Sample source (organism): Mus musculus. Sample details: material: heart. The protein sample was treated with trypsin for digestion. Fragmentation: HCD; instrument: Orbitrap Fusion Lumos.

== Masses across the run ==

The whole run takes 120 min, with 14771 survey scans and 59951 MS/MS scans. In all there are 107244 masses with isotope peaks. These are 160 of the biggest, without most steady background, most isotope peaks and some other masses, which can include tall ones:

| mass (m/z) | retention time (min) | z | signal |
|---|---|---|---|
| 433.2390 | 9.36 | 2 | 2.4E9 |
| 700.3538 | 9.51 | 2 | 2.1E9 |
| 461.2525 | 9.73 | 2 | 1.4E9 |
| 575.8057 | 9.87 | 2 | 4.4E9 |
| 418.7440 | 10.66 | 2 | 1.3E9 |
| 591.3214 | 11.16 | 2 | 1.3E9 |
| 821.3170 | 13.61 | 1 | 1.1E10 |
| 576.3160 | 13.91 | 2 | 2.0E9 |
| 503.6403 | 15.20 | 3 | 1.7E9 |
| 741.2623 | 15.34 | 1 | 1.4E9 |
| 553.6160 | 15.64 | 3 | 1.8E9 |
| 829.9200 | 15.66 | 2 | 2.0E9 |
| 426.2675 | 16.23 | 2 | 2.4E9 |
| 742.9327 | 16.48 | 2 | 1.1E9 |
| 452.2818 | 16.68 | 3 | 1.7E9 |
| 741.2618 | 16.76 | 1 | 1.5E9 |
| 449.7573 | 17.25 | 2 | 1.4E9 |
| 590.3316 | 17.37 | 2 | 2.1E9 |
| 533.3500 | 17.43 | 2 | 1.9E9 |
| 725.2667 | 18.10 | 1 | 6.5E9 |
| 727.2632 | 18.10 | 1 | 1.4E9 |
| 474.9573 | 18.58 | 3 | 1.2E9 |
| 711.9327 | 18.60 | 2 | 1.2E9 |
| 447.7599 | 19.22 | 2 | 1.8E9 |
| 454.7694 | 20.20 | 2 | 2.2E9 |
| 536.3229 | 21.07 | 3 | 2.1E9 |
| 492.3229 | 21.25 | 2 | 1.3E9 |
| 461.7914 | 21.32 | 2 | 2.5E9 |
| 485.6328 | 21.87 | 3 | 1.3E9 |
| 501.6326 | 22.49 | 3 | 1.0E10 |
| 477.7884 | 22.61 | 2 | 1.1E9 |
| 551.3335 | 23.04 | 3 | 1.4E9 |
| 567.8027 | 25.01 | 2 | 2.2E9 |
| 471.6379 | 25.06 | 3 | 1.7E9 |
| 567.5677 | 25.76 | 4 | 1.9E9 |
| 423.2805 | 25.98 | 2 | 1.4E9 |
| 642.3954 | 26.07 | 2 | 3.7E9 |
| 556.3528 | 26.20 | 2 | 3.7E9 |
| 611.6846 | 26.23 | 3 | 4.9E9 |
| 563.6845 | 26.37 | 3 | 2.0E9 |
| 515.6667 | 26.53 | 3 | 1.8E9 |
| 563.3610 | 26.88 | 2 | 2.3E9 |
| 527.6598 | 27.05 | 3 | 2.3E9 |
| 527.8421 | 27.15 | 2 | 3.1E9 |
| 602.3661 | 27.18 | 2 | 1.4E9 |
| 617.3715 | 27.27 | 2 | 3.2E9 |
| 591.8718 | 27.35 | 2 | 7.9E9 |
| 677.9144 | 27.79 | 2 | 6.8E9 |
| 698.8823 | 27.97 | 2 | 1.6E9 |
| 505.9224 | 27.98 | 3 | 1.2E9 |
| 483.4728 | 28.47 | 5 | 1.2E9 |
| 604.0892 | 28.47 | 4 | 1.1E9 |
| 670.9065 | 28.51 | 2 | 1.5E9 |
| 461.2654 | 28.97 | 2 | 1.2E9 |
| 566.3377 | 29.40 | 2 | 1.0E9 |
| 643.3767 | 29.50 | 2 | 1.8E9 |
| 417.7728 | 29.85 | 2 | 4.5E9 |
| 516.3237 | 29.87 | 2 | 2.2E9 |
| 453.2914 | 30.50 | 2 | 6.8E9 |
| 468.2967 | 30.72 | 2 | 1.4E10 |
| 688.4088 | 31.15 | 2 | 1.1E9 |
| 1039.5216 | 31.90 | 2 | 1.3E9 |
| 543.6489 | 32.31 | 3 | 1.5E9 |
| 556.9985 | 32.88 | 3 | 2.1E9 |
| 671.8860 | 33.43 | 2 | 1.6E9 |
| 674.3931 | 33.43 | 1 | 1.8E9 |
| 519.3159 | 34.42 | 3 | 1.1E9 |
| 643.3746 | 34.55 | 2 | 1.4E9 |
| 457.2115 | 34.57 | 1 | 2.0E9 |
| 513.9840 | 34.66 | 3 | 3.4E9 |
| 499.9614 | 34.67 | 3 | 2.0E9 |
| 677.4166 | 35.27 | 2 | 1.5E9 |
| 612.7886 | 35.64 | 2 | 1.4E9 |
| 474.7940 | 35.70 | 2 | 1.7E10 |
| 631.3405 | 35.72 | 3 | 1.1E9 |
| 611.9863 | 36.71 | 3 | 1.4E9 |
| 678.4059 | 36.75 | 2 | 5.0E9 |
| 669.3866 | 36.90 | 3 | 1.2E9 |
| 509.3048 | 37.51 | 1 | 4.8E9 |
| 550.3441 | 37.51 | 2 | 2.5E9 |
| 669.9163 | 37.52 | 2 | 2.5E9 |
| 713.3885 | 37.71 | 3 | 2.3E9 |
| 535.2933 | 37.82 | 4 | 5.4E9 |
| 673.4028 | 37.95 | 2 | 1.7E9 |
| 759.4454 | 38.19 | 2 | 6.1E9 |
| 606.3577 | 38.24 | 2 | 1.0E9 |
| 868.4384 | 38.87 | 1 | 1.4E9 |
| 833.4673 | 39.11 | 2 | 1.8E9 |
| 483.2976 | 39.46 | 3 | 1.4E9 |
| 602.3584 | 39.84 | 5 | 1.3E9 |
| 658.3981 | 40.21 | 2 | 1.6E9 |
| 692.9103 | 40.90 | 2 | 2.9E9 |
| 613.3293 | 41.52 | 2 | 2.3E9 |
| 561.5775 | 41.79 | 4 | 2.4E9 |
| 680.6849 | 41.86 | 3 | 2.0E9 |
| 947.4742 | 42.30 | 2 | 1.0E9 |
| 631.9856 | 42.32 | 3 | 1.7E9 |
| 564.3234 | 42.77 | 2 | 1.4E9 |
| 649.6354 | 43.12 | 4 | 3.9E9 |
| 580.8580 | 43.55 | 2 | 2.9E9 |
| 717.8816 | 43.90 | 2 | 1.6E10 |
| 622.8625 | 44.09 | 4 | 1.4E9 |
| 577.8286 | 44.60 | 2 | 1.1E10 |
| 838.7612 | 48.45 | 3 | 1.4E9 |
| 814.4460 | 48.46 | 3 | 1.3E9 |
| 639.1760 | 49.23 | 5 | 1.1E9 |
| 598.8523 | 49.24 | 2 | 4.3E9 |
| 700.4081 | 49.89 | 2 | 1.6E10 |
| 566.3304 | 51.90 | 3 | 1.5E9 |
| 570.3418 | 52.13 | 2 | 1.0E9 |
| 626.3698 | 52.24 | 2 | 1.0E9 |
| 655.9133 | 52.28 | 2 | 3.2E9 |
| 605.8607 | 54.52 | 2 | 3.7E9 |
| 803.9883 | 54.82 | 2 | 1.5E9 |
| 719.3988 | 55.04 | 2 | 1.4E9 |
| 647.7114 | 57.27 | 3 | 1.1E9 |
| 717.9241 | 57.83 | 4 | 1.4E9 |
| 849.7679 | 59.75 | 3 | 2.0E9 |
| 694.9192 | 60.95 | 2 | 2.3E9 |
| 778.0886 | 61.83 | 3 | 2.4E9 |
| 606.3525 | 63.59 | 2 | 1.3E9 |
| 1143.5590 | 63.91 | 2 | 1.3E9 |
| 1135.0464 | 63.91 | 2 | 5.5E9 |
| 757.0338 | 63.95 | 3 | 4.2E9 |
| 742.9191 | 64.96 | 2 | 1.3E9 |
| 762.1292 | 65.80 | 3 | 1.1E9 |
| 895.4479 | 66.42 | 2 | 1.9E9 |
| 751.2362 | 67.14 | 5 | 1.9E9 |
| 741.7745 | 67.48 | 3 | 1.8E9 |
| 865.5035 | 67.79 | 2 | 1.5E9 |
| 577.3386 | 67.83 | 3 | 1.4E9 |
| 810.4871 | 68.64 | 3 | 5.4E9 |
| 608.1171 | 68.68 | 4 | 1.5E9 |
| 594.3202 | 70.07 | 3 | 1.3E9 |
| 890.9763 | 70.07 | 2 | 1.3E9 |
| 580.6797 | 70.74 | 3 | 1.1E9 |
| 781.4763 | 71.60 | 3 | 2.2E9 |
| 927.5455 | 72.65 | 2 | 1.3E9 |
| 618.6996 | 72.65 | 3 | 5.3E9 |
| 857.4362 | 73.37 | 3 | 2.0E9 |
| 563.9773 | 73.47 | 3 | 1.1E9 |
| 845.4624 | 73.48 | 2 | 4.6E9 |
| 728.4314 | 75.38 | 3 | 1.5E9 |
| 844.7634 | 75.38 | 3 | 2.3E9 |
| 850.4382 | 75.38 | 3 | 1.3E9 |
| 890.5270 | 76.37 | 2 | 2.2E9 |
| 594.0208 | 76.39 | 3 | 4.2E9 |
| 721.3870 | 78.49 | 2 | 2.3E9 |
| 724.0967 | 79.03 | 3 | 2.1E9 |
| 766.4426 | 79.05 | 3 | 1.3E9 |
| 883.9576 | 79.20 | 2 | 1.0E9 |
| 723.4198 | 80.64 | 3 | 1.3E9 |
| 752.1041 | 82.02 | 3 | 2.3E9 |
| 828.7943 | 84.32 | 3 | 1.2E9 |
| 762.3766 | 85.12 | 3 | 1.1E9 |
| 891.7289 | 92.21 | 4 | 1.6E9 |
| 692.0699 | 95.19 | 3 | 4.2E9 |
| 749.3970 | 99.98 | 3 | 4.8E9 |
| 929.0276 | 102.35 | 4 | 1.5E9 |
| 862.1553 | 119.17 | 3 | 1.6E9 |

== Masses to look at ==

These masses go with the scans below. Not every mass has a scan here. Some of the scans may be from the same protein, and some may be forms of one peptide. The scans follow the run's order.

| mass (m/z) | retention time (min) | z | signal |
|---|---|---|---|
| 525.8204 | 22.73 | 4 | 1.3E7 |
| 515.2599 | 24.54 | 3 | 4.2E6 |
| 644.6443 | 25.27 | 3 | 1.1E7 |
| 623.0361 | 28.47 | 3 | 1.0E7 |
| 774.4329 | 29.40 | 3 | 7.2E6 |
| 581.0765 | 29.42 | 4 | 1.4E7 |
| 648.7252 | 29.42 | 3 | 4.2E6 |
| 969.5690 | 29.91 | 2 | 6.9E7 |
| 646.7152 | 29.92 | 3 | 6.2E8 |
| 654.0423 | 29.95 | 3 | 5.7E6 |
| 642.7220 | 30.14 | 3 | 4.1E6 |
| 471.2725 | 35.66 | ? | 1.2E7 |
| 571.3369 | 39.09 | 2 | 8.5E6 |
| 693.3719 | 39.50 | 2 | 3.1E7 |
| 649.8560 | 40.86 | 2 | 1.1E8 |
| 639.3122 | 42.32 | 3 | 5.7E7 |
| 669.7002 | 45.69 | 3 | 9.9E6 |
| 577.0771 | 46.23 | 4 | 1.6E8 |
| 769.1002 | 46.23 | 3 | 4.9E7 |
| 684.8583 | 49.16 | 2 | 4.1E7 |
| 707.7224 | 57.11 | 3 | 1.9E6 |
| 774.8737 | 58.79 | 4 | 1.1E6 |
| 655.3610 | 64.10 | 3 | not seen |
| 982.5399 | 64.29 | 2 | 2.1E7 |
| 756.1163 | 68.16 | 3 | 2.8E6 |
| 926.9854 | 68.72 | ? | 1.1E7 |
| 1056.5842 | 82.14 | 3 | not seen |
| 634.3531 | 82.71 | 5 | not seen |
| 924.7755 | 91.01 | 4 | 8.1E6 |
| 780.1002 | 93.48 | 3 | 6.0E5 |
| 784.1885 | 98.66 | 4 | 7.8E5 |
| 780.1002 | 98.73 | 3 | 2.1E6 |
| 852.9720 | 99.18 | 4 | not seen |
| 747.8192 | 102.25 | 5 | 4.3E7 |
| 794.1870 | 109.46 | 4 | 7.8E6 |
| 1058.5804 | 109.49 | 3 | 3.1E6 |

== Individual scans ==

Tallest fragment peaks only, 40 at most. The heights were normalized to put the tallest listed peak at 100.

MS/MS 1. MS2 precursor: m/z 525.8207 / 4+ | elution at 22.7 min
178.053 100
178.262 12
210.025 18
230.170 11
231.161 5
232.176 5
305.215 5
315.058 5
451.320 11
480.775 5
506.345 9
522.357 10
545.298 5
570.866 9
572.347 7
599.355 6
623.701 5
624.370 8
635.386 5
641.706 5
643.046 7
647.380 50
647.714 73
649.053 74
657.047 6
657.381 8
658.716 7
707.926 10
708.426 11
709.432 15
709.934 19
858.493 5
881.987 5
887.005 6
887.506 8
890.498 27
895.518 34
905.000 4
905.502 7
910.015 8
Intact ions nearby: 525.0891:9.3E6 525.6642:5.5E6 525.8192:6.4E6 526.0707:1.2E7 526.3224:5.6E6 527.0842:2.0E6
Best candidate: (tmtpro)-RQLEEEGK(tmtpro)AK(tmtpro)
Estimated probability: 0.90
Interpreted peaks: 231.161 b1++, 305.215 whole tag, 451.320 y1, 480.775 b5++, 506.345 y4++, 522.357 y2, 545.298 b6++, 570.866 y5++, 572.347 b2-NH3, 635.386 y6++

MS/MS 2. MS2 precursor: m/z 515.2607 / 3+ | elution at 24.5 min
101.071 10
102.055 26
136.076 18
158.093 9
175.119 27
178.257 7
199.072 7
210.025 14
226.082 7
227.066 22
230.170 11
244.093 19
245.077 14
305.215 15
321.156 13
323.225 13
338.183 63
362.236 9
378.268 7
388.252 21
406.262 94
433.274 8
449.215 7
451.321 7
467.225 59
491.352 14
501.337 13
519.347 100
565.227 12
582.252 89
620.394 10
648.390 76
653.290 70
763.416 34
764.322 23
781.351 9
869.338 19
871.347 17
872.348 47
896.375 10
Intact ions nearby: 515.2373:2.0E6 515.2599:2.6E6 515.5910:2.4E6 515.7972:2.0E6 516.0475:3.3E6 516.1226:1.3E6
Best candidate: (tmtpro)-TLEDQAN(deam)EYR
Estimated probability: 0.90
Interpreted peaks: 101.071 imm. Q, 102.055 imm. E, 136.076 imm. Y, 158.093 y1-NH3, 175.119 y1, 227.066 ED-H2O internal, 244.093 DQ internal, 245.077 ED internal, 305.215 whole tag, 321.156 y2-NH3, 338.183 y2, 378.268 a1, 406.262 b1, 449.215 y3-H2O, 467.225 y3, 491.352 a2, 501.337 b2-H2O, 519.347 b2, 565.227 y4-NH3, 582.252 y4, 620.394 a3, 648.390 b3, 653.290 y5, 763.416 b4, 764.322 y6-NH3, 781.351 y6, 896.375 y7

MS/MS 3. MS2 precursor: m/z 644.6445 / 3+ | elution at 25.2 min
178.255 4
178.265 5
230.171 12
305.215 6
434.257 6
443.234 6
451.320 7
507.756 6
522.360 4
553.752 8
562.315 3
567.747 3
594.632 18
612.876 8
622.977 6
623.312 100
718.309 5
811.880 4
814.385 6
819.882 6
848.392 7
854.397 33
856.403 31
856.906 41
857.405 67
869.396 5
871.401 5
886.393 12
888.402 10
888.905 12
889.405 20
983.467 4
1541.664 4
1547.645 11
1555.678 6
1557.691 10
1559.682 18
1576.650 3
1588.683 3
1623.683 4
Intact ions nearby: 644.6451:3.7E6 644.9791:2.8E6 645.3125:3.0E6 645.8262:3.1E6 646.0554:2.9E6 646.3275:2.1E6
Best candidate: (tmtpro)-EQYEEEM(ox)EAK(tmtpro) plus a sodium ion in place of a proton (+21.982 Da), site not determined
Estimated probability: 0.40
Interpreted peaks: 305.215 whole tag, 434.257 b1, 451.320 y1, 522.360 y2, 562.315 b2, 623.312 prec-CH4SO+++, 983.467 b5

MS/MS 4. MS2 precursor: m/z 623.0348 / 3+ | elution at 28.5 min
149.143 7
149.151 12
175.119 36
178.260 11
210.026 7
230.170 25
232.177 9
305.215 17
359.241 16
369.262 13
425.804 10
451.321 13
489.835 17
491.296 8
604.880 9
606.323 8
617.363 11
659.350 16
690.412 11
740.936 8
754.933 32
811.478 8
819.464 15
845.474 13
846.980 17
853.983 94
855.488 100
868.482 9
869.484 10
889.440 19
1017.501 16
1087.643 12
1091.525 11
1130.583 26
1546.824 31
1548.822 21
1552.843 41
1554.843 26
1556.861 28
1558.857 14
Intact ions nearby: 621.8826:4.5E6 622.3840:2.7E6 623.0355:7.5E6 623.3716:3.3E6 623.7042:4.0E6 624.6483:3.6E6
Best candidate: (tmtpro)-K(tmtpro)LQTENGELAR
Estimated probability: 0.99
Interpreted peaks: 175.119 y1, 305.215 whole tag, 359.241 y3, 369.262 b1++, 425.804 b2++, 489.835 b3++, 604.880 b5++, 617.363 prec-NH3+++, 659.350 y6, 690.412 b7++, 754.933 b8++, 811.478 b9++, 889.440 y8, 1017.501 y9, 1130.583 y10

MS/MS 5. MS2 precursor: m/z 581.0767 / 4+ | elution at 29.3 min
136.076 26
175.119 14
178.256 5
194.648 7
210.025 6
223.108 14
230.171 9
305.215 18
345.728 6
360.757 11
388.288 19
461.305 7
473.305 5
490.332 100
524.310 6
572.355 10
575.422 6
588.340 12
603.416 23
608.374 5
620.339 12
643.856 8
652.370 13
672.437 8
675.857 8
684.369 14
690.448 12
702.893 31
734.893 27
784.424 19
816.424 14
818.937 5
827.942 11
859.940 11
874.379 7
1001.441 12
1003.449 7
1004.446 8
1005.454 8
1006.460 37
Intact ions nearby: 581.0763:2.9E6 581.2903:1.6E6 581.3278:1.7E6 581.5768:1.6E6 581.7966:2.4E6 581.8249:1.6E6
Best candidate: GK(tmtpro)LSYTQQM(ox)EDLK(tmtpro)R
Estimated probability: 0.99
Interpreted peaks: 136.076 imm. Y, 175.119 y1, 305.215 whole tag, 345.728 b4++, 360.757 y3++, 473.305 b2-NH3, 490.332 b2, 575.422 a3, 588.340 y7-CH4SO++, 603.416 b3, 620.339 y7++, 652.370 y8-CH4SO++, 672.437 b4-H2O, 675.857 y8-NH3++, 684.369 y8++, 690.448 b4, 702.893 y9-CH4SO++, 734.893 y9++, 784.424 y10-CH4SO++, 816.424 y10++, 827.942 y11-CH4SO++, 859.940 y11++

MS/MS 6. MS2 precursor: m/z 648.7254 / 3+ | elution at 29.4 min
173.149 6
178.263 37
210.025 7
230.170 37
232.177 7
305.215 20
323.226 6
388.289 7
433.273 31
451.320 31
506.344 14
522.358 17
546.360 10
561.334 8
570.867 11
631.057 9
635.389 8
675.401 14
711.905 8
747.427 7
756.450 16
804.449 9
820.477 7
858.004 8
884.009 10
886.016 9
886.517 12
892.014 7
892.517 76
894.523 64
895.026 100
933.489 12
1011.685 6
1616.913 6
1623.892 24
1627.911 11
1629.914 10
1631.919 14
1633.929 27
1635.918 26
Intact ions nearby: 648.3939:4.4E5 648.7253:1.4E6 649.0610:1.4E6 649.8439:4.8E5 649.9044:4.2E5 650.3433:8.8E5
Against scan 1, the neutral mass is about 156.10 Da lighter. The peaks in common include that scan's y1, y2, y4++, y5++ and y6++.
Best candidate: (tmtpro)-QLEEEGK(tmtpro)AK(tmtpro)
Estimated probability: 0.99
Interpreted peaks: 305.215 whole tag, 433.273 b1, 451.320 y1, 506.344 y4++, 522.358 y2, 546.360 b2, 570.867 y5++, 635.389 y6++, 675.401 b3, 711.905 b7++, 747.427 b8++, 756.450 y8++, 804.449 b4, 933.489 b5, 1011.685 y4

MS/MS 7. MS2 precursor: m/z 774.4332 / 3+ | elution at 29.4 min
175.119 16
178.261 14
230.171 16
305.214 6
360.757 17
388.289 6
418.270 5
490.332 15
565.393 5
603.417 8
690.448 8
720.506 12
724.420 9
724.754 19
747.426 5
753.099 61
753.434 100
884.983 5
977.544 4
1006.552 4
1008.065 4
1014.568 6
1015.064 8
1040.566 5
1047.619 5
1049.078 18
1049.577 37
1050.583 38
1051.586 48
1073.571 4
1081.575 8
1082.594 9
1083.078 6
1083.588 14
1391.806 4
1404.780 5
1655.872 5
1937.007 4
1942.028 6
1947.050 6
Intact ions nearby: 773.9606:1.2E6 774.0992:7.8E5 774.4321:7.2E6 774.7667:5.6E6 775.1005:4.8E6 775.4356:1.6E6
Same neutral mass as scan 5, at another charge and at about the same time. The peaks in common include scan 5's b2, b3, b4, y1 and y3++.
Best candidate: GK(tmtpro)LSYTQQM(ox)EDLK(tmtpro)R
Estimated probability: 0.85
Interpreted peaks: 175.119 y1, 305.214 whole tag, 360.757 y3++, 418.270 y4++, 490.332 b2, 603.417 b3, 690.448 b4, 720.506 y3, 753.099 prec-CH4SO+++, 753.434 prec-CH4SO+++ 13C, 1047.619 y6-CH4SO, 1404.780 y9-CH4SO

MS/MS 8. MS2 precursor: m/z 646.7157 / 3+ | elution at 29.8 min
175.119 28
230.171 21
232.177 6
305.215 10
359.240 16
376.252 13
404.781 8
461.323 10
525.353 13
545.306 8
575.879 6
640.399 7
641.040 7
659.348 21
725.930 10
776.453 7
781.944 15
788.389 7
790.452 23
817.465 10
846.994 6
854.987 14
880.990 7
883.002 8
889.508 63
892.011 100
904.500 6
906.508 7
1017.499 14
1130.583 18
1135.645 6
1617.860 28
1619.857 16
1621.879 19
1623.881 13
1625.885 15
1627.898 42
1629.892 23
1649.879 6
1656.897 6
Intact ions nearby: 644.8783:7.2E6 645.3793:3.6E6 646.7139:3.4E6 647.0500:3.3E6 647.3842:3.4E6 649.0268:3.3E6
Compared with scan 4, the neutral mass is about 71.04 Da heavier. Shared peaks include that scan's y1, y3, y6, y9 and y10. Shifted by that mass, divided by the ion's charge: that scan's b1++ to 404.781 (b2++ here), b2++ to 461.323 (b3++ here), b3++ to 525.353 (b4++ here), b5++ to 640.399 (b6++ here), b7++ to 725.930 (b8++ here).
Best candidate: (tmtpro)-AK(tmtpro)LQTENGELAR
Estimated probability: 0.99
Interpreted peaks: 175.119 y1, 305.215 whole tag, 359.240 y3, 376.252 b1, 404.781 b2++, 461.323 b3++, 525.353 b4++, 545.306 y5, 575.879 b5++, 640.399 b6++, 641.040 prec-NH3+++, 659.348 y6, 725.930 b8++, 781.944 y11++, 788.389 y7, 790.452 b9++, 846.994 b10++, 1017.499 y9, 1130.583 y10

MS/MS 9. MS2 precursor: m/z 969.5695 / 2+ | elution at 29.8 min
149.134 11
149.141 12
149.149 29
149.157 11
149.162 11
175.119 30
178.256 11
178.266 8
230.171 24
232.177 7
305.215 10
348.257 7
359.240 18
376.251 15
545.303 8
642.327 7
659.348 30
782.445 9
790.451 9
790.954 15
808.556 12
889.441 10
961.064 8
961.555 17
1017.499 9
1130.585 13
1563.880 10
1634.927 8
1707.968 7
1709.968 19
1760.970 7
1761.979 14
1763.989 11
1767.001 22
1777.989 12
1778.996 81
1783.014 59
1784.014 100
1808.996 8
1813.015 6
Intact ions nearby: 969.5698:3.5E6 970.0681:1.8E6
Same neutral mass as scan 8, at another charge and at about the same time. The peaks in common include that scan's b1, b9++, y1, y3, y5, y6, y9 and y10.
Best candidate: (tmtpro)-AK(tmtpro)LQTENGELAR
Estimated probability: 0.99
Interpreted peaks: 175.119 y1, 305.215 whole tag, 348.257 a1, 359.240 y3, 376.251 b1, 545.303 y5, 642.327 y6-NH3, 659.348 y6, 790.451 b9++, 790.954 b9++ 13C, 808.556 b2, 889.441 y8, 961.064 prec-NH3++, 1017.499 y9, 1130.585 y10, 1763.989 b11

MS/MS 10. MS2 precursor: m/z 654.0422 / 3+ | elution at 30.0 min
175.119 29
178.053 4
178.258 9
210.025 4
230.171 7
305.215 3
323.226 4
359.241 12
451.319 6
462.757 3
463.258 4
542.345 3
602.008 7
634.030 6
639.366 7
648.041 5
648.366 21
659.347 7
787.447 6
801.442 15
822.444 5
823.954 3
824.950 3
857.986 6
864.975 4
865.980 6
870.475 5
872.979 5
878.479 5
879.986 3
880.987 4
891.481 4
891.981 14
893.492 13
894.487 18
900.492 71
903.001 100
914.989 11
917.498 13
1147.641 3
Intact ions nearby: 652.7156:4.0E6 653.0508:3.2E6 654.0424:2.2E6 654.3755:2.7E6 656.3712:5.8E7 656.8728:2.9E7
Best candidate: (tmtpro)-AK(tmtpro)LQTENGELAR with a sodium ion in place of a proton (+21.982 Da) (unlocalised)
Estimated probability: 0.40
Interpreted peaks: 175.119 y1, 305.215 whole tag, 359.241 y3, 648.041 prec-H2O+++, 648.366 prec-NH3+++, 659.347 y6, 801.442 b9++, 857.986 b10++

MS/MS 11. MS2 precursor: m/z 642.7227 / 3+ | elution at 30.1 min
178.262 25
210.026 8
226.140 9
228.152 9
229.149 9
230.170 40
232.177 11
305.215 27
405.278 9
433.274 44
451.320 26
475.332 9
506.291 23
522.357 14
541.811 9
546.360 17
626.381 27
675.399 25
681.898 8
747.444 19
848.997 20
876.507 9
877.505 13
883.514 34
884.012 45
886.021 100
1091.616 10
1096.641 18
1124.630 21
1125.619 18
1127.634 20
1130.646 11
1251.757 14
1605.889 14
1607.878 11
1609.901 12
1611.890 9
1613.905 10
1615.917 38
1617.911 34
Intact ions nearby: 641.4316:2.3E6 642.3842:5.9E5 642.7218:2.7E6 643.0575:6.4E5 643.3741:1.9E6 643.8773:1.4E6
Best candidate: (tmtpro)-QLEE(-h2o)EGK(tmtpro)AK(tmtpro)
Estimated probability: 0.45
Not ruled out: (tmtpro)-QLEEE(-h2o)GK(tmtpro)AK(tmtpro) (0.45)
Same sequence; the site is what is uncertain.
Interpreted peaks under the best match: 305.215 whole tag, 405.278 a1, 433.274 b1, 451.320 y1, 522.357 y2, 546.360 b2, 626.381 y6++, 675.399 b3, 681.898 y7-H2O++, 747.444 y8++, 1251.757 y6

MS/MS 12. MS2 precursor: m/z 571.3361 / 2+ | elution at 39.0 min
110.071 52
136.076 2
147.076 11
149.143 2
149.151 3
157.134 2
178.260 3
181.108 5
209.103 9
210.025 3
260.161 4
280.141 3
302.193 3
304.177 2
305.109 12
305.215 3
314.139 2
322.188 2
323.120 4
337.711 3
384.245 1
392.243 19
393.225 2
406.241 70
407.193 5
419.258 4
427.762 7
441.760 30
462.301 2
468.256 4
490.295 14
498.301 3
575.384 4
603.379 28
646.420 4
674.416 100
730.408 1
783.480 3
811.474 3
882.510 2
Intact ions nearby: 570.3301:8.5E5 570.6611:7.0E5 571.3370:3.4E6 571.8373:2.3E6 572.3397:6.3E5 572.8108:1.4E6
Best candidate: (tmtpro)-NALAHALQ
Estimated probability: 0.99
Interpreted peaks: 110.071 imm. H, 147.076 y1, 181.108 AH-CO internal, 209.103 AH internal, 260.161 y2, 280.141 AHA internal, 305.215 whole tag, 322.188 LAH internal, 393.225 ALAH internal, 406.241 b5++, 419.258 b1, 441.760 b6++, 462.301 a2, 468.256 y4, 490.295 b2, 498.301 b7++, 575.384 a3, 603.379 b3, 646.420 a4, 674.416 b4, 783.480 a5, 811.474 b5, 882.510 b6

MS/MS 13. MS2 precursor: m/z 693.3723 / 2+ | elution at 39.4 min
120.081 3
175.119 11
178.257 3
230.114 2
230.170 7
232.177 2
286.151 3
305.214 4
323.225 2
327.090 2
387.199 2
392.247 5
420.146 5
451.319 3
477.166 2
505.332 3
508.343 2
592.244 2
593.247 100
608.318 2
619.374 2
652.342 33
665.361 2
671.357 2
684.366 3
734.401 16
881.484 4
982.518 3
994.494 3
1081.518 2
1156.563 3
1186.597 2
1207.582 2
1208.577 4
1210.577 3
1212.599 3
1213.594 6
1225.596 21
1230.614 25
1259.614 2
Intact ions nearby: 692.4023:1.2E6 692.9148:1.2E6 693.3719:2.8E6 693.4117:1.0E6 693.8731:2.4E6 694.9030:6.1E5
Best candidate: (tmtpro)-SLNDFTTQR
Estimated probability: 0.99
Interpreted peaks: 120.081 imm. F, 175.119 y1, 286.151 y2-NH3, 305.214 whole tag, 387.199 y3-NH3, 392.247 b1, 505.332 b2, 619.374 b3, 652.342 y5, 684.366 prec-H2O++, 734.401 b4, 982.518 b6, 994.494 y8

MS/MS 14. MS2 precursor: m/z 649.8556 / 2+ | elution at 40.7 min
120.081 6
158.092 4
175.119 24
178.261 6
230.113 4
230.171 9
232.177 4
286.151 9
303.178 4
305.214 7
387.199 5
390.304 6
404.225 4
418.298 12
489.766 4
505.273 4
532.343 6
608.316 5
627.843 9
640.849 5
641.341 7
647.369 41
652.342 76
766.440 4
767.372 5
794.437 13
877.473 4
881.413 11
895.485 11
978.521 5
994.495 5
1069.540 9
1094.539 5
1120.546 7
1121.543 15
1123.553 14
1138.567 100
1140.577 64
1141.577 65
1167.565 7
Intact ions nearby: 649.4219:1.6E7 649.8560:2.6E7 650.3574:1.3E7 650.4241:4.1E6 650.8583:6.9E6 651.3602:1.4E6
Relative to scan 13, this peptide measures about 87.03 Da lighter. The peaks in common include that scan's y1 and y5. Shifted by that mass: scan 13's b2 to 418.298 (b1 here), b3 to 532.343 (b2 here), b4 to 647.369 (b3 here), b6 to 895.485 (b5 here).
Best candidate: (tmtpro)-LNDFTTQR
Estimated probability: 0.99
Interpreted peaks: 120.081 imm. F, 158.092 y1-NH3, 175.119 y1, 230.113 TQ internal, 286.151 y2-NH3, 303.178 y2, 305.214 whole tag, 387.199 y3-NH3, 390.304 a1, 404.225 y3, 418.298 b1, 505.273 y4, 532.343 b2, 640.849 prec-H2O++, 641.341 prec-NH3++, 647.369 b3, 652.342 y5, 766.440 a4, 767.372 y6, 794.437 b4, 877.473 b5-H2O, 881.413 y7, 895.485 b5, 978.521 b6-H2O

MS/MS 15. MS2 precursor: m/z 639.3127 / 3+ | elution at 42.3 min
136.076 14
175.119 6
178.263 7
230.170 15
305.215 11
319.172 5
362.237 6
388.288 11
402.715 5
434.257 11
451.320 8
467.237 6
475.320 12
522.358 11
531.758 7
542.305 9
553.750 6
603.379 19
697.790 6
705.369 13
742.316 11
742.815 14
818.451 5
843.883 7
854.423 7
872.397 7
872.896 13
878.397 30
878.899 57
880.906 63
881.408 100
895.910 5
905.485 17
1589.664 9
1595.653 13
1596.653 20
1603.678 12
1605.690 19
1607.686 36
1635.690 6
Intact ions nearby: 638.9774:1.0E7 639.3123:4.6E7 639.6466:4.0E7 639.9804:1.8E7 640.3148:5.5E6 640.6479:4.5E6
Best candidate: (tmtpro)-EQYEEEMEAK(tmtpro) and a sodium ion in place of a proton (+21.982 Da), position not fixed by the fragments
Estimated probability: 0.40
Interpreted peaks: 136.076 imm. Y, 305.215 whole tag, 434.257 b1, 451.320 y1, 467.237 y5++, 522.358 y2, 531.758 y6++, 854.423 b4

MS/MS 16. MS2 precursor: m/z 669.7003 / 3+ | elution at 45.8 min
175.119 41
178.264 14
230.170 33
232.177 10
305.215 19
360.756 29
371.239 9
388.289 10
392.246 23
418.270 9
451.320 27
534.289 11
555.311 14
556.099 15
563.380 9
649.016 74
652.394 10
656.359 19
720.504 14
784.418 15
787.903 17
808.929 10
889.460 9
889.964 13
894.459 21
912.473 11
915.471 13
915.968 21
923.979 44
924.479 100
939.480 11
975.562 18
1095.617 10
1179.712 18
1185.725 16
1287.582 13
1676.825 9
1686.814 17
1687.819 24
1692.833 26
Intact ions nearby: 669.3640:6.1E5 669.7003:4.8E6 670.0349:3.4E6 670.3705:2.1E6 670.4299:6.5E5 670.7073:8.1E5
Against scan 7, the neutral mass is about 314.20 Da lighter. Recurring here: that scan's y1, y3, y3++ and y4++.
Best candidate: (tmtpro)-SYTQQMEDLK(tmtpro)R
Estimated probability: 0.99
Interpreted peaks: 175.119 y1, 305.215 whole tag, 360.756 y3++, 392.246 b1, 418.270 y4++, 555.311 b2, 656.359 b3, 720.504 y3, 784.418 b4, 894.459 b5-H2O, 912.473 b5, 1095.617 y6, 1287.582 b8

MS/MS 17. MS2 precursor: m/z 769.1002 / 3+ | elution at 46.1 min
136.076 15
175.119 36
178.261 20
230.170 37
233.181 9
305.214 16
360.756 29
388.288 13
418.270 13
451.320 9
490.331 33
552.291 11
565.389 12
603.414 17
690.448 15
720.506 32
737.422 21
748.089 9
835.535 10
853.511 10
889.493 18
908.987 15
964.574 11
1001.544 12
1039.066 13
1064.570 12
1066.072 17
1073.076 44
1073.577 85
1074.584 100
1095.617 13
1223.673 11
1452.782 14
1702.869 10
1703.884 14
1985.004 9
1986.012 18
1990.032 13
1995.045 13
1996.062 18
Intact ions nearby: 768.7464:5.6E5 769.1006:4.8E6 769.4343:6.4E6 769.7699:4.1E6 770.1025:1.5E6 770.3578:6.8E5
Compared with scan 5, this peptide measures about 16.00 Da lighter. Recurring here: that scan's b2, b3, b4, y1 and y3++.
Best candidate: GK(tmtpro)LSYTQQMEDLK(tmtpro)R
Estimated probability: 0.99
Interpreted peaks: 136.076 imm. Y, 175.119 y1, 305.214 whole tag, 360.756 y3++, 418.270 y4++, 490.331 b2, 603.414 b3, 690.448 b4, 720.506 y3, 835.535 y4, 853.511 b5, 964.574 y5, 1095.617 y6, 1223.673 y7, 1452.782 y9, 1702.869 y11, 1703.884 y11 13C

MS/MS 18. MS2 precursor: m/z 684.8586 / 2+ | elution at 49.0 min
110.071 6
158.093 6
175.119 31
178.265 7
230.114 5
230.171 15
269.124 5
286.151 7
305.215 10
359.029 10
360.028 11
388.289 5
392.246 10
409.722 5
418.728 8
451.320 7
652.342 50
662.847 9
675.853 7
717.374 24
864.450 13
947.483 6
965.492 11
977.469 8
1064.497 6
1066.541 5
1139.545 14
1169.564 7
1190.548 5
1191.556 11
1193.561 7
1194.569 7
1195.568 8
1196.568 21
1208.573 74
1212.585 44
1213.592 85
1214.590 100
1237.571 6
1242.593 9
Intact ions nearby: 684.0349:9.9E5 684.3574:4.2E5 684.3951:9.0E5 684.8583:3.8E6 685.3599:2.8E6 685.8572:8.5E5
Relative to scan 13, this peptide measures about 17.03 Da lighter. The peaks in common include that scan's b1, y1 and y5. Moved by the same mass: scan 13's b4 to 717.374, b6 to 965.492, y8 to 977.469.
Best candidate: (tmtpro)-SLN(-nh3)DFTTQR
Estimated probability: 0.70
Interpreted peaks: 158.093 y1-NH3, 175.119 y1, 286.151 y2-NH3, 305.215 whole tag, 392.246 b1, 652.342 y5, 675.853 prec-H2O++, 717.374 b4, 864.450 b5, 947.483 b6-H2O, 965.492 b6, 977.469 y8, 1066.541 b7

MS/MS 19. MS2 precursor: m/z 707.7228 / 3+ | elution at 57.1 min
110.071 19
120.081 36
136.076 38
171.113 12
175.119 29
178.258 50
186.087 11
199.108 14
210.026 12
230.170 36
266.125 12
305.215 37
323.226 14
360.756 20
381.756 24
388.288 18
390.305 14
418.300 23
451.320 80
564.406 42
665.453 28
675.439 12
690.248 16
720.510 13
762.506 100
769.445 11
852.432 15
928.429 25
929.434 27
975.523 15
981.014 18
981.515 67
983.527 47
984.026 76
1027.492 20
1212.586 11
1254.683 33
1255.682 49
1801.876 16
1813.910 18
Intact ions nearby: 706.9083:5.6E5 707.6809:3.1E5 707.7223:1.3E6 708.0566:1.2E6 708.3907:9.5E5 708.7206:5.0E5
Best candidate: (tmtpro)-LSYTQ(deam)QMEDLK(tmtpro)R
Estimated probability: 0.25
Not ruled out: (tmtpro)-LSYTQQ(deam)MEDLK(tmtpro)R (0.20)
Same sequence; the site is what is uncertain.
Interpreted peaks under the best match: 136.076 imm. Y, 175.119 y1, 305.215 whole tag, 360.756 y3++, 390.305 a1, 418.300 b1, 720.510 y3, 769.445 b4, 852.432 y11++

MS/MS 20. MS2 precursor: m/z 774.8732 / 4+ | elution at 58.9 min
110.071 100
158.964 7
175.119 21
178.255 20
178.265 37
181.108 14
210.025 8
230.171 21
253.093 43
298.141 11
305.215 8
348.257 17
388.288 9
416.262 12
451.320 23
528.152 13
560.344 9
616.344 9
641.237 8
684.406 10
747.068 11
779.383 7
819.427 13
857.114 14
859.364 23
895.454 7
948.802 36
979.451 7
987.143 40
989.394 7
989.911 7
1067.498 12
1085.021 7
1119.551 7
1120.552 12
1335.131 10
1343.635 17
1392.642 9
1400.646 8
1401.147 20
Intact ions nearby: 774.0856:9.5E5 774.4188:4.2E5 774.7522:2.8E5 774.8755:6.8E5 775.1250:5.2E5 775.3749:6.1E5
Best candidate: HDC(cam)DLLREQYEEEMEAK(tmtpro)AELQR
Estimated probability: 0.99
Interpreted peaks: 110.071 imm. H, 175.119 y1, 253.093 b2, 305.215 whole tag, 416.262 y3, 528.152 b4, 560.344 y7++, 616.344 y5, 641.237 b5, 819.427 y11++, 857.114 y18+++, 859.364 b13++, 895.454 y19+++, 948.802 y20+++, 987.143 y21+++, 989.394 b15++, 1085.021 y15-H2O++

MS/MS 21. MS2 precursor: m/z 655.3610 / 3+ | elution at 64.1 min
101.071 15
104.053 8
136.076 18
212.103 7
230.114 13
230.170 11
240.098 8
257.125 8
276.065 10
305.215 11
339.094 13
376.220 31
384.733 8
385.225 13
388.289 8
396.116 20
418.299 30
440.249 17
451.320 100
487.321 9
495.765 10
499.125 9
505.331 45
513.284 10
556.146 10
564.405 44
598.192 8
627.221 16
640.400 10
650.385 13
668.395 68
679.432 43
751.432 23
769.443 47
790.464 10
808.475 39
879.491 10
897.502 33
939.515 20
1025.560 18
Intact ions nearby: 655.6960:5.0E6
Best candidate: (tmtpro)-LSYTQQMEDLK(tmtpro)
Estimated probability: 0.99
Interpreted peaks: 101.071 imm. Q, 104.053 imm. M, 136.076 imm. Y, 212.103 TQ-H2O internal, 230.114 TQ internal, 257.125 QQ internal, 305.215 whole tag, 418.299 b1, 451.320 y1, 487.321 b2-H2O, 505.331 b2, 564.405 y2, 640.400 a3, 650.385 b3-H2O, 668.395 b3, 679.432 y3, 751.432 b4-H2O, 769.443 b4, 790.464 y4-H2O, 808.475 y4, 879.491 b5-H2O, 897.502 b5, 939.515 y5, 1025.560 b6

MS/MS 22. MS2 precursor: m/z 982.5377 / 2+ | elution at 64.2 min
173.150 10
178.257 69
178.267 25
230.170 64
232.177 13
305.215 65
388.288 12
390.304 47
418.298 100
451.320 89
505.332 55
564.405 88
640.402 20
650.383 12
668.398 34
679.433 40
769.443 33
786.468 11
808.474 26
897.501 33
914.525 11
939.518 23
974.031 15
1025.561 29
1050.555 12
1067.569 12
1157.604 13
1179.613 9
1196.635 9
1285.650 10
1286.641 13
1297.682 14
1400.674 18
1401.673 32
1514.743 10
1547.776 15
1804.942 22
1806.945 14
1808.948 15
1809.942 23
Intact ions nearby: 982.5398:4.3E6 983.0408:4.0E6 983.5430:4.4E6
Same neutral mass as scan 21, in a different charge state and at about the same time. Recurring here: scan 21's b4, b5, b6, y1, y2, y3, y4 and y5.
Best candidate: (tmtpro)-LSYTQQMEDLK(tmtpro)
Estimated probability: 0.99
Interpreted peaks: 305.215 whole tag, 390.304 a1, 418.298 b1, 451.320 y1, 505.332 b2, 564.405 y2, 640.402 a3, 650.383 b3-H2O, 668.398 b3, 679.433 y3, 769.443 b4, 808.474 y4, 897.501 b5, 939.518 y5, 974.031 prec-NH3++, 1025.561 b6, 1050.555 y6-NH3, 1067.569 y6, 1285.650 b8, 1400.674 b9

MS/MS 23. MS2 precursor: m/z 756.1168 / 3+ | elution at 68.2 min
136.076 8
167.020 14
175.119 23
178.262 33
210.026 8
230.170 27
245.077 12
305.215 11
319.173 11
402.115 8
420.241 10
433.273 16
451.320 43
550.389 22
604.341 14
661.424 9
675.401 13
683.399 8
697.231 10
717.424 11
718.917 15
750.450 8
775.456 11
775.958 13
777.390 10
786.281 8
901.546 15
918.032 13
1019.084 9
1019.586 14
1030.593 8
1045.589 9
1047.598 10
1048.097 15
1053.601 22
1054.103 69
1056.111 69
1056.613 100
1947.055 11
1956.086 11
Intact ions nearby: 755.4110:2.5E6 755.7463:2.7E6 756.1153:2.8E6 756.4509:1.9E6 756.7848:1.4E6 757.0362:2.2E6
Best candidate: (tmtpro)-QLEEK(tmtpro)EALISQLTR
Estimated probability: 0.99
Interpreted peaks: 175.119 y1, 305.215 whole tag, 433.273 b1, 604.341 y5, 675.401 b3, 683.399 b6++, 717.424 y6, 718.917 b7++, 775.456 b8++, 775.958 b8++ 13C, 901.546 y8, 1030.593 y9

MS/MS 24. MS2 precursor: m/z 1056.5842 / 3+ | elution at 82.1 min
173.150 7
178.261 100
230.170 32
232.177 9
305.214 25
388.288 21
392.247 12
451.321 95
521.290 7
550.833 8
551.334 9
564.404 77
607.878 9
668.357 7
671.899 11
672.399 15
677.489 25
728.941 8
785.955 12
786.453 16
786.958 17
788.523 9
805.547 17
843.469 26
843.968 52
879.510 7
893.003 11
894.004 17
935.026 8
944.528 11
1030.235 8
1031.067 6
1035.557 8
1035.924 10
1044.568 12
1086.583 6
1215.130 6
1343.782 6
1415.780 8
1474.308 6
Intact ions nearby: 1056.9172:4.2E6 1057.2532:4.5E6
Best candidate: (tmtpro)-SEFK(tmtpro)LELDDVTSNM(ox)EQIIK(tmtpro)
Estimated probability: 0.99
Interpreted peaks: 305.214 whole tag, 392.247 b1, 451.321 y1, 521.290 b2, 550.833 b4++, 551.334 b4++ 13C, 564.404 y2, 668.357 b3, 671.899 b6++, 672.399 b6++ 13C, 677.489 y3, 785.955 b8++, 786.453 b8++ 13C, 786.958 b8++ 13C2, 788.523 y4-NH3, 805.547 y4, 843.469 b9++, 843.968 b9++ 13C, 893.003 b10++, 1035.557 b13-NH3++

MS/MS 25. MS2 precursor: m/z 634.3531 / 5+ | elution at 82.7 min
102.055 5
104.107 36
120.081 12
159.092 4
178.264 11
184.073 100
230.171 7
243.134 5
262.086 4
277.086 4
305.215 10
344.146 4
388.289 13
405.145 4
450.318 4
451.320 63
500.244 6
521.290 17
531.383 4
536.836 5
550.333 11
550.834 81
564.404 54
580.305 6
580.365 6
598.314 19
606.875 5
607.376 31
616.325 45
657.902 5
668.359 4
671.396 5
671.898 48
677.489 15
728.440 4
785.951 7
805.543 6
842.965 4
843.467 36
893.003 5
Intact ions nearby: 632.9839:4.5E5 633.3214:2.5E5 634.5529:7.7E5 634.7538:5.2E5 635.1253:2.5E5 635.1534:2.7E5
The same neutral mass as scan 24, at another charge. Shared peaks include scan 24's b6++, b8++, b9++, b10++, y1, y2, y3 and y4.
Best candidate: (tmtpro)-SEFK(tmtpro)LELDDVTSNM(ox)EQIIK(tmtpro)
Estimated probability: 0.99
Interpreted peaks: 102.055 imm. E, 120.081 imm. F, 243.134 LE internal, 262.086 NM(ox) internal, 277.086 M(ox)E internal, 305.215 whole tag, 344.146 LDD internal, 405.145 M(ox)EQ internal, 451.320 y1, 521.290 b2, 550.834 b4++, 564.404 y2, 607.376 b5++, 668.359 b3, 671.898 b6++, 677.489 y3, 728.440 b7++, 785.951 b8++, 805.543 y4, 843.467 b9++, 893.003 b10++

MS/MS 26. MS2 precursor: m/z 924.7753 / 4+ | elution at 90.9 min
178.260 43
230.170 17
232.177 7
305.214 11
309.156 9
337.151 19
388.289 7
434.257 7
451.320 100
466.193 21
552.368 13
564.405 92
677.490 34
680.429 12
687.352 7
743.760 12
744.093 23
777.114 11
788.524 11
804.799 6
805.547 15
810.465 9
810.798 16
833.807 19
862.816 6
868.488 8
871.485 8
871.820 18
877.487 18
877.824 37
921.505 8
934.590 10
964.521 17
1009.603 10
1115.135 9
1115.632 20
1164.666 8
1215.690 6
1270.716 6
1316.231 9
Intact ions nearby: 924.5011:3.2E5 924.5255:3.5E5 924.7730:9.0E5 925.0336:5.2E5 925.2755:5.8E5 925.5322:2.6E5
Best candidate: unidentified

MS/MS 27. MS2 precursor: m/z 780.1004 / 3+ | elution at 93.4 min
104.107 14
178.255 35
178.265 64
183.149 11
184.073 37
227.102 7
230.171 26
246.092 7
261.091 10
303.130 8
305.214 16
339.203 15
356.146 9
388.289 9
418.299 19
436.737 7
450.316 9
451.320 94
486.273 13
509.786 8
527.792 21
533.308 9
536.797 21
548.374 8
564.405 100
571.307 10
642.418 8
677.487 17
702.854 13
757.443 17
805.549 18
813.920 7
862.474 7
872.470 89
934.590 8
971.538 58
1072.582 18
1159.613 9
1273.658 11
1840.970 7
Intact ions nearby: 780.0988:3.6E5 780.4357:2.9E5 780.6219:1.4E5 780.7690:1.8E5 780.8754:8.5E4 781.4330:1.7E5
Compared with scan 25, the neutral mass is about 829.45 Da lighter. The peaks in common include scan 25's y1, y2, y3 and y4.
Best candidate: (tmtpro)-LE(-h2o)LDDVTSNMEQIIK(tmtpro)
Estimated probability: 0.80
Not ruled out: (tmtpro)-LELD(-h2o)DVTSNMEQIIK(tmtpro) (0.05)
Same sequence; the site is what is uncertain.
Interpreted peaks under the best match: 246.092 NM internal, 261.091 ME internal, 303.130 TSN internal, 305.214 whole tag, 418.299 b1, 451.320 y1, 564.405 y2, 642.418 b3, 677.487 y3, 757.443 b4, 805.549 y4, 872.470 b5, 934.590 y5, 971.538 b6, 1072.582 b7, 1159.613 b8, 1273.658 b9

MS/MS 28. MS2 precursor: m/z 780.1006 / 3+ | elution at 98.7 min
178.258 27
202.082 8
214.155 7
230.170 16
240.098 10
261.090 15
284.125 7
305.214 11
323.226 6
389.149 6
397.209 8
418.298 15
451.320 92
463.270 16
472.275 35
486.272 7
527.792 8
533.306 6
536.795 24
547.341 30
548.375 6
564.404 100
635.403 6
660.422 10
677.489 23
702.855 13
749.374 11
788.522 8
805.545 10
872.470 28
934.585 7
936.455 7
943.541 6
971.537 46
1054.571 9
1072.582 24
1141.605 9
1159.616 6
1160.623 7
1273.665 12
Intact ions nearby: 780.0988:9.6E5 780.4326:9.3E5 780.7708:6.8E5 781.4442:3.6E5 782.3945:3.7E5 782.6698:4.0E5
Best candidate: (tmtpro)-LELD(-h2o)DVTSNMEQIIK(tmtpro)
Estimated probability: 0.45
Not ruled out: (tmtpro)-LELDD(-h2o)VTSNMEQIIK(tmtpro) (0.45)
Same sequence; the site is what is uncertain.
Interpreted peaks under the best match: 202.082 SN internal, 261.090 ME internal, 305.214 whole tag, 389.149 MEQ internal, 418.298 b1, 451.320 y1, 547.341 b2, 564.404 y2, 660.422 b3, 677.489 y3, 788.522 y4-NH3, 805.545 y4, 872.470 b5, 934.585 y5, 943.541 a6, 971.537 b6, 1054.571 b7-H2O, 1072.582 b7, 1141.605 b8-H2O, 1159.616 b8, 1160.623 b8 13C, 1273.665 b9

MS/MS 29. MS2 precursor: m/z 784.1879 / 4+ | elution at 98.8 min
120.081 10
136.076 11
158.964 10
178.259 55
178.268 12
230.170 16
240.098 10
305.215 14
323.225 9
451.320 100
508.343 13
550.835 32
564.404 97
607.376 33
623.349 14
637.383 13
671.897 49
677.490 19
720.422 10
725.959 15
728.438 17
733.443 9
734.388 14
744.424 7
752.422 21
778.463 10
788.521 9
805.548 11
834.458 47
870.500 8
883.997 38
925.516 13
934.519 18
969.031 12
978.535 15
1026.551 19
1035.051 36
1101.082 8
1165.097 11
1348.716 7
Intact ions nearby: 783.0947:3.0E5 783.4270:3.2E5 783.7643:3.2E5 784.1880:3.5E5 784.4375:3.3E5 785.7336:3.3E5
Best candidate: (tmtpro)-SEFK(tmtpro)LELD(-h2o)DVTSNMEQIIK(tmtpro)
Estimated probability: 0.45
Not ruled out: (tmtpro)-SEFK(tmtpro)LELDD(-h2o)VTSNMEQIIK(tmtpro) (0.45)
Same sequence; the site is what is uncertain.
Interpreted peaks under the best match: 120.081 imm. F, 305.215 whole tag, 451.320 y1, 550.835 b4++, 564.404 y2, 607.376 b5++, 671.897 b6++, 677.490 y3, 728.438 b7++, 788.521 y4-NH3, 805.548 y4, 834.458 b9++, 883.997 b10++, 925.516 b11-H2O++, 934.519 b11++, 969.031 b12-H2O++, 1026.551 b13-NH3++, 1035.051 b13++, 1165.097 b15++

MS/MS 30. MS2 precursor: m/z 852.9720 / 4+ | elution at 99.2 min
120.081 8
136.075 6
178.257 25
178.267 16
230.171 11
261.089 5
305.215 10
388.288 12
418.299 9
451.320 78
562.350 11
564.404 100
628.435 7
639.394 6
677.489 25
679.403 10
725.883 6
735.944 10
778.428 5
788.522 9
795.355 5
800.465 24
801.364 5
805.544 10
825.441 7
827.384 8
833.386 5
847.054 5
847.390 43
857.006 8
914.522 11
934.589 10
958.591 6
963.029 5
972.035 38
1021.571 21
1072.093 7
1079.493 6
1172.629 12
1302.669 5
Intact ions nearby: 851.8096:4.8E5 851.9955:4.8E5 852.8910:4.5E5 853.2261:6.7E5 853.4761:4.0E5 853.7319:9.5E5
Compared with scan 24, this peptide measures about 241.13 Da heavier. Recurring here: scan 24's y1, y2, y3 and y4.
Best candidate: EK(tmtpro)SEFK(tmtpro)LELDDVTSNMEQIIK(tmtpro)
Estimated probability: 0.98
Interpreted peaks: 120.081 imm. F, 261.089 ME internal, 305.215 whole tag, 451.320 y1, 562.350 b2, 564.404 y2, 677.489 y3, 679.403 b6++, 735.944 b7++, 778.428 b4, 788.522 y4-NH3, 800.465 b8++, 805.544 y4, 857.006 b9++, 914.522 b10++, 934.589 y5, 963.029 b11-H2O++, 972.035 b11++, 1021.571 b12++, 1072.093 b13++, 1172.629 b15++, 1302.669 b17++

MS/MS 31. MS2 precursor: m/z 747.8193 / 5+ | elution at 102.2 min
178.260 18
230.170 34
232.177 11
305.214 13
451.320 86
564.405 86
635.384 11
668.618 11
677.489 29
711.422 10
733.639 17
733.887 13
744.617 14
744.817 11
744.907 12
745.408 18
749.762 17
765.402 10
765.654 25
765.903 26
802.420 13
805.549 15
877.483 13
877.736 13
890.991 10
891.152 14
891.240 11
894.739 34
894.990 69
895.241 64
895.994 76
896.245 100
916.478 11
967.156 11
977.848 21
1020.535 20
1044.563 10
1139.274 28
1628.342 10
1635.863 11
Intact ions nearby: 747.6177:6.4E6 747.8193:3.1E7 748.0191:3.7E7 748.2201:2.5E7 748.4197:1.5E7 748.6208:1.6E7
Best candidate: (tmtpro)-EK(tmtpro)SEFK(tmtpro)LELDDVTSNMEQIIK(tmtpro) + a sodium ion in place of a proton (+21.982 Da) (site open)
Estimated probability: 0.40
Interpreted peaks: 305.214 whole tag, 451.320 y1, 564.405 y2, 635.384 b8+++, 677.489 y3, 711.422 b10+++, 744.907 y10++, 745.408 y10++ 13C, 749.762 b11+++, 802.420 y11++, 805.549 y4, 916.478 y13++

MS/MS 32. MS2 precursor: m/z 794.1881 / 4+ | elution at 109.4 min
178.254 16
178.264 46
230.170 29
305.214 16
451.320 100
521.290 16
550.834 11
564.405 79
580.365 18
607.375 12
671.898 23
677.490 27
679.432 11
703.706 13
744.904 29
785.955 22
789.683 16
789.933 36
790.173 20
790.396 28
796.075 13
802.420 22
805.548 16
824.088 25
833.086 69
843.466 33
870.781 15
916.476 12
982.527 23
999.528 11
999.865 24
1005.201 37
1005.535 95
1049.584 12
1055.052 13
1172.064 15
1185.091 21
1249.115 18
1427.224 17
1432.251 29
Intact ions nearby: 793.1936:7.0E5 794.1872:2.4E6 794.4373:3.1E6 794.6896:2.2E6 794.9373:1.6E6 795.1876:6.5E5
Against scan 24, the neutral mass is about 5.99 Da heavier. Recurring here: that scan's b4++, b6++, b8++, b9++, y1, y2, y3 and y4.
Best candidate: (tmtpro)-SEFK(tmtpro)LELDDVTSNMEQIIK(tmtpro) with a sodium ion in place of a proton (+21.982 Da) (unlocalised)
Estimated probability: 0.90
Interpreted peaks: 305.214 whole tag, 451.320 y1, 521.290 b2, 550.834 b4++, 564.405 y2, 607.375 b5++, 671.898 b6++, 677.490 y3, 744.904 y10++, 785.955 b8++, 789.683 prec-H2O++++, 789.933 prec-NH3++++, 802.420 y11++, 805.548 y4, 843.466 b9++, 916.476 y13++, 1185.091 b15++, 1249.115 b16++

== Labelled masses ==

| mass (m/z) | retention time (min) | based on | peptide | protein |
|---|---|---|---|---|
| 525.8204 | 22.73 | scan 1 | (tmtpro)-RQLEEEGK(tmtpro)AK(tmtpro) | Myh6 |
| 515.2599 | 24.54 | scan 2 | (tmtpro)-TLEDQAN(deam)EYR | Myh6 |
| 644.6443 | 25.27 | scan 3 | (tmtpro)-EQYEEEM(ox)EAK(tmtpro), carrying a sodium ion in place of a proton (+21.982 Da) at an undetermined site (only a guess) | Myh6, if the peptide is right |
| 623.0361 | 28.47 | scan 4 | (tmtpro)-K(tmtpro)LQTENGELAR | Myh6 |
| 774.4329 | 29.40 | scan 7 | GK(tmtpro)LSYTQQM(ox)EDLK(tmtpro)R | Myh6 |
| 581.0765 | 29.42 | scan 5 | GK(tmtpro)LSYTQQM(ox)EDLK(tmtpro)R | Myh6 |
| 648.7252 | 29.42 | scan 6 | (tmtpro)-QLEEEGK(tmtpro)AK(tmtpro) | Myh6 |
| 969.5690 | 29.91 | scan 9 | (tmtpro)-AK(tmtpro)LQTENGELAR | Myh6 |
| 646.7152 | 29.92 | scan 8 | (tmtpro)-AK(tmtpro)LQTENGELAR | Myh6 |
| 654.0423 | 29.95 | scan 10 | (tmtpro)-AK(tmtpro)LQTENGELAR with a sodium ion in place of a proton (+21.982 Da); the site is not settled (only a guess) | Myh6, if the peptide is right |
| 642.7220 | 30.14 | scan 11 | (tmtpro)-QLEE(-h2o)EGK(tmtpro)AK(tmtpro) (site uncertain) | Myh6 |
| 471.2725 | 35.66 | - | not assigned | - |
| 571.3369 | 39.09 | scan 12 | (tmtpro)-NALAHALQ | Myh6 (or a close relative) |
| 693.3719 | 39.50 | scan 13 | (tmtpro)-SLNDFTTQR | Myh6 |
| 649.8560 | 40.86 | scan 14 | (tmtpro)-LNDFTTQR | Myh6 |
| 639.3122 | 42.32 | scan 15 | (tmtpro)-EQYEEEMEAK(tmtpro) and a sodium ion in place of a proton (+21.982 Da), position not fixed by the fragments (only a guess) | Myh6, if the peptide is right |
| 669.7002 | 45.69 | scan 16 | (tmtpro)-SYTQQMEDLK(tmtpro)R | Myh6 |
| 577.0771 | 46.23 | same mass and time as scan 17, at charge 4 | GK(tmtpro)LSYTQQMEDLK(tmtpro)R | Myh6 |
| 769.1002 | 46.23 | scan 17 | GK(tmtpro)LSYTQQMEDLK(tmtpro)R | Myh6 |
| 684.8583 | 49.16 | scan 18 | (tmtpro)-SLN(-nh3)DFTTQR (uncertain) | Myh6, if the peptide is right |
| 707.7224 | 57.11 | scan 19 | (tmtpro)-LSYTQ(deam)QMEDLK(tmtpro)R (only a guess) | Myh6, if the peptide is right |
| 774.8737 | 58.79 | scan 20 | HDC(cam)DLLREQYEEEMEAK(tmtpro)AELQR | Myh6 |
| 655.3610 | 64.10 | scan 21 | (tmtpro)-LSYTQQMEDLK(tmtpro) | Myh6 |
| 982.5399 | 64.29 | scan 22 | (tmtpro)-LSYTQQMEDLK(tmtpro) | Myh6 |
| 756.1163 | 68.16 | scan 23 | (tmtpro)-QLEEK(tmtpro)EALISQLTR | Myh6 |
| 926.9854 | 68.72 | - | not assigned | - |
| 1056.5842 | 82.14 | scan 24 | (tmtpro)-SEFK(tmtpro)LELDDVTSNM(ox)EQIIK(tmtpro) | Myh6 (or a close relative) |
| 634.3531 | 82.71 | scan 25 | (tmtpro)-SEFK(tmtpro)LELDDVTSNM(ox)EQIIK(tmtpro) | Myh6 (or a close relative) |
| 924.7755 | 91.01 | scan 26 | not assigned | - |
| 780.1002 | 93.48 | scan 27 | (tmtpro)-LE(-h2o)LDDVTSNMEQIIK(tmtpro) (site uncertain) | Myh6 (or a close relative) |
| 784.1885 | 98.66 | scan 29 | (tmtpro)-SEFK(tmtpro)LELD(-h2o)DVTSNMEQIIK(tmtpro) (site uncertain) | Myh6 (or a close relative) |
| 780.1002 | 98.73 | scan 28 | (tmtpro)-LELD(-h2o)DVTSNMEQIIK(tmtpro) (site uncertain) | Myh6 (or a close relative) |
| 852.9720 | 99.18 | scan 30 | EK(tmtpro)SEFK(tmtpro)LELDDVTSNMEQIIK(tmtpro) | Myh6 (or a close relative) |
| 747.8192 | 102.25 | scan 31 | (tmtpro)-EK(tmtpro)SEFK(tmtpro)LELDDVTSNMEQIIK(tmtpro) with a sodium ion in place of a proton (+21.982 Da); the site is not settled (only a guess) | Myh6 (or a close relative), if the peptide is right |
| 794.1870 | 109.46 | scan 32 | (tmtpro)-SEFK(tmtpro)LELDDVTSNMEQIIK(tmtpro) with a sodium ion in place of a proton (+21.982 Da) (unlocalised) | Myh6 (or a close relative) |
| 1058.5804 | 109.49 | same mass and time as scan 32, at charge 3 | (tmtpro)-SEFK(tmtpro)LELDDVTSNMEQIIK(tmtpro) + a sodium ion in place of a proton (+21.982 Da) (site open) | Myh6 (or a close relative) |

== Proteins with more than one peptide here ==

- Scans 1, 2, 4, 5, 6, 7, 8, 9, 11, 12, 13, 14, 16, 17, 20, 21, 22, 23, 24, 25, 27, 28, 29, 30 and 32: 16 peptides of Myosin-6 (Myh6, Q02566). These scans cover residues 1222-1242, 1253-1262, 1271-1336 and 1340-1361 of its 1938 residues. 4 of the peptides could also come from a close relative. Scans 3, 10, 15, 18, 19 and 31 may belong here too.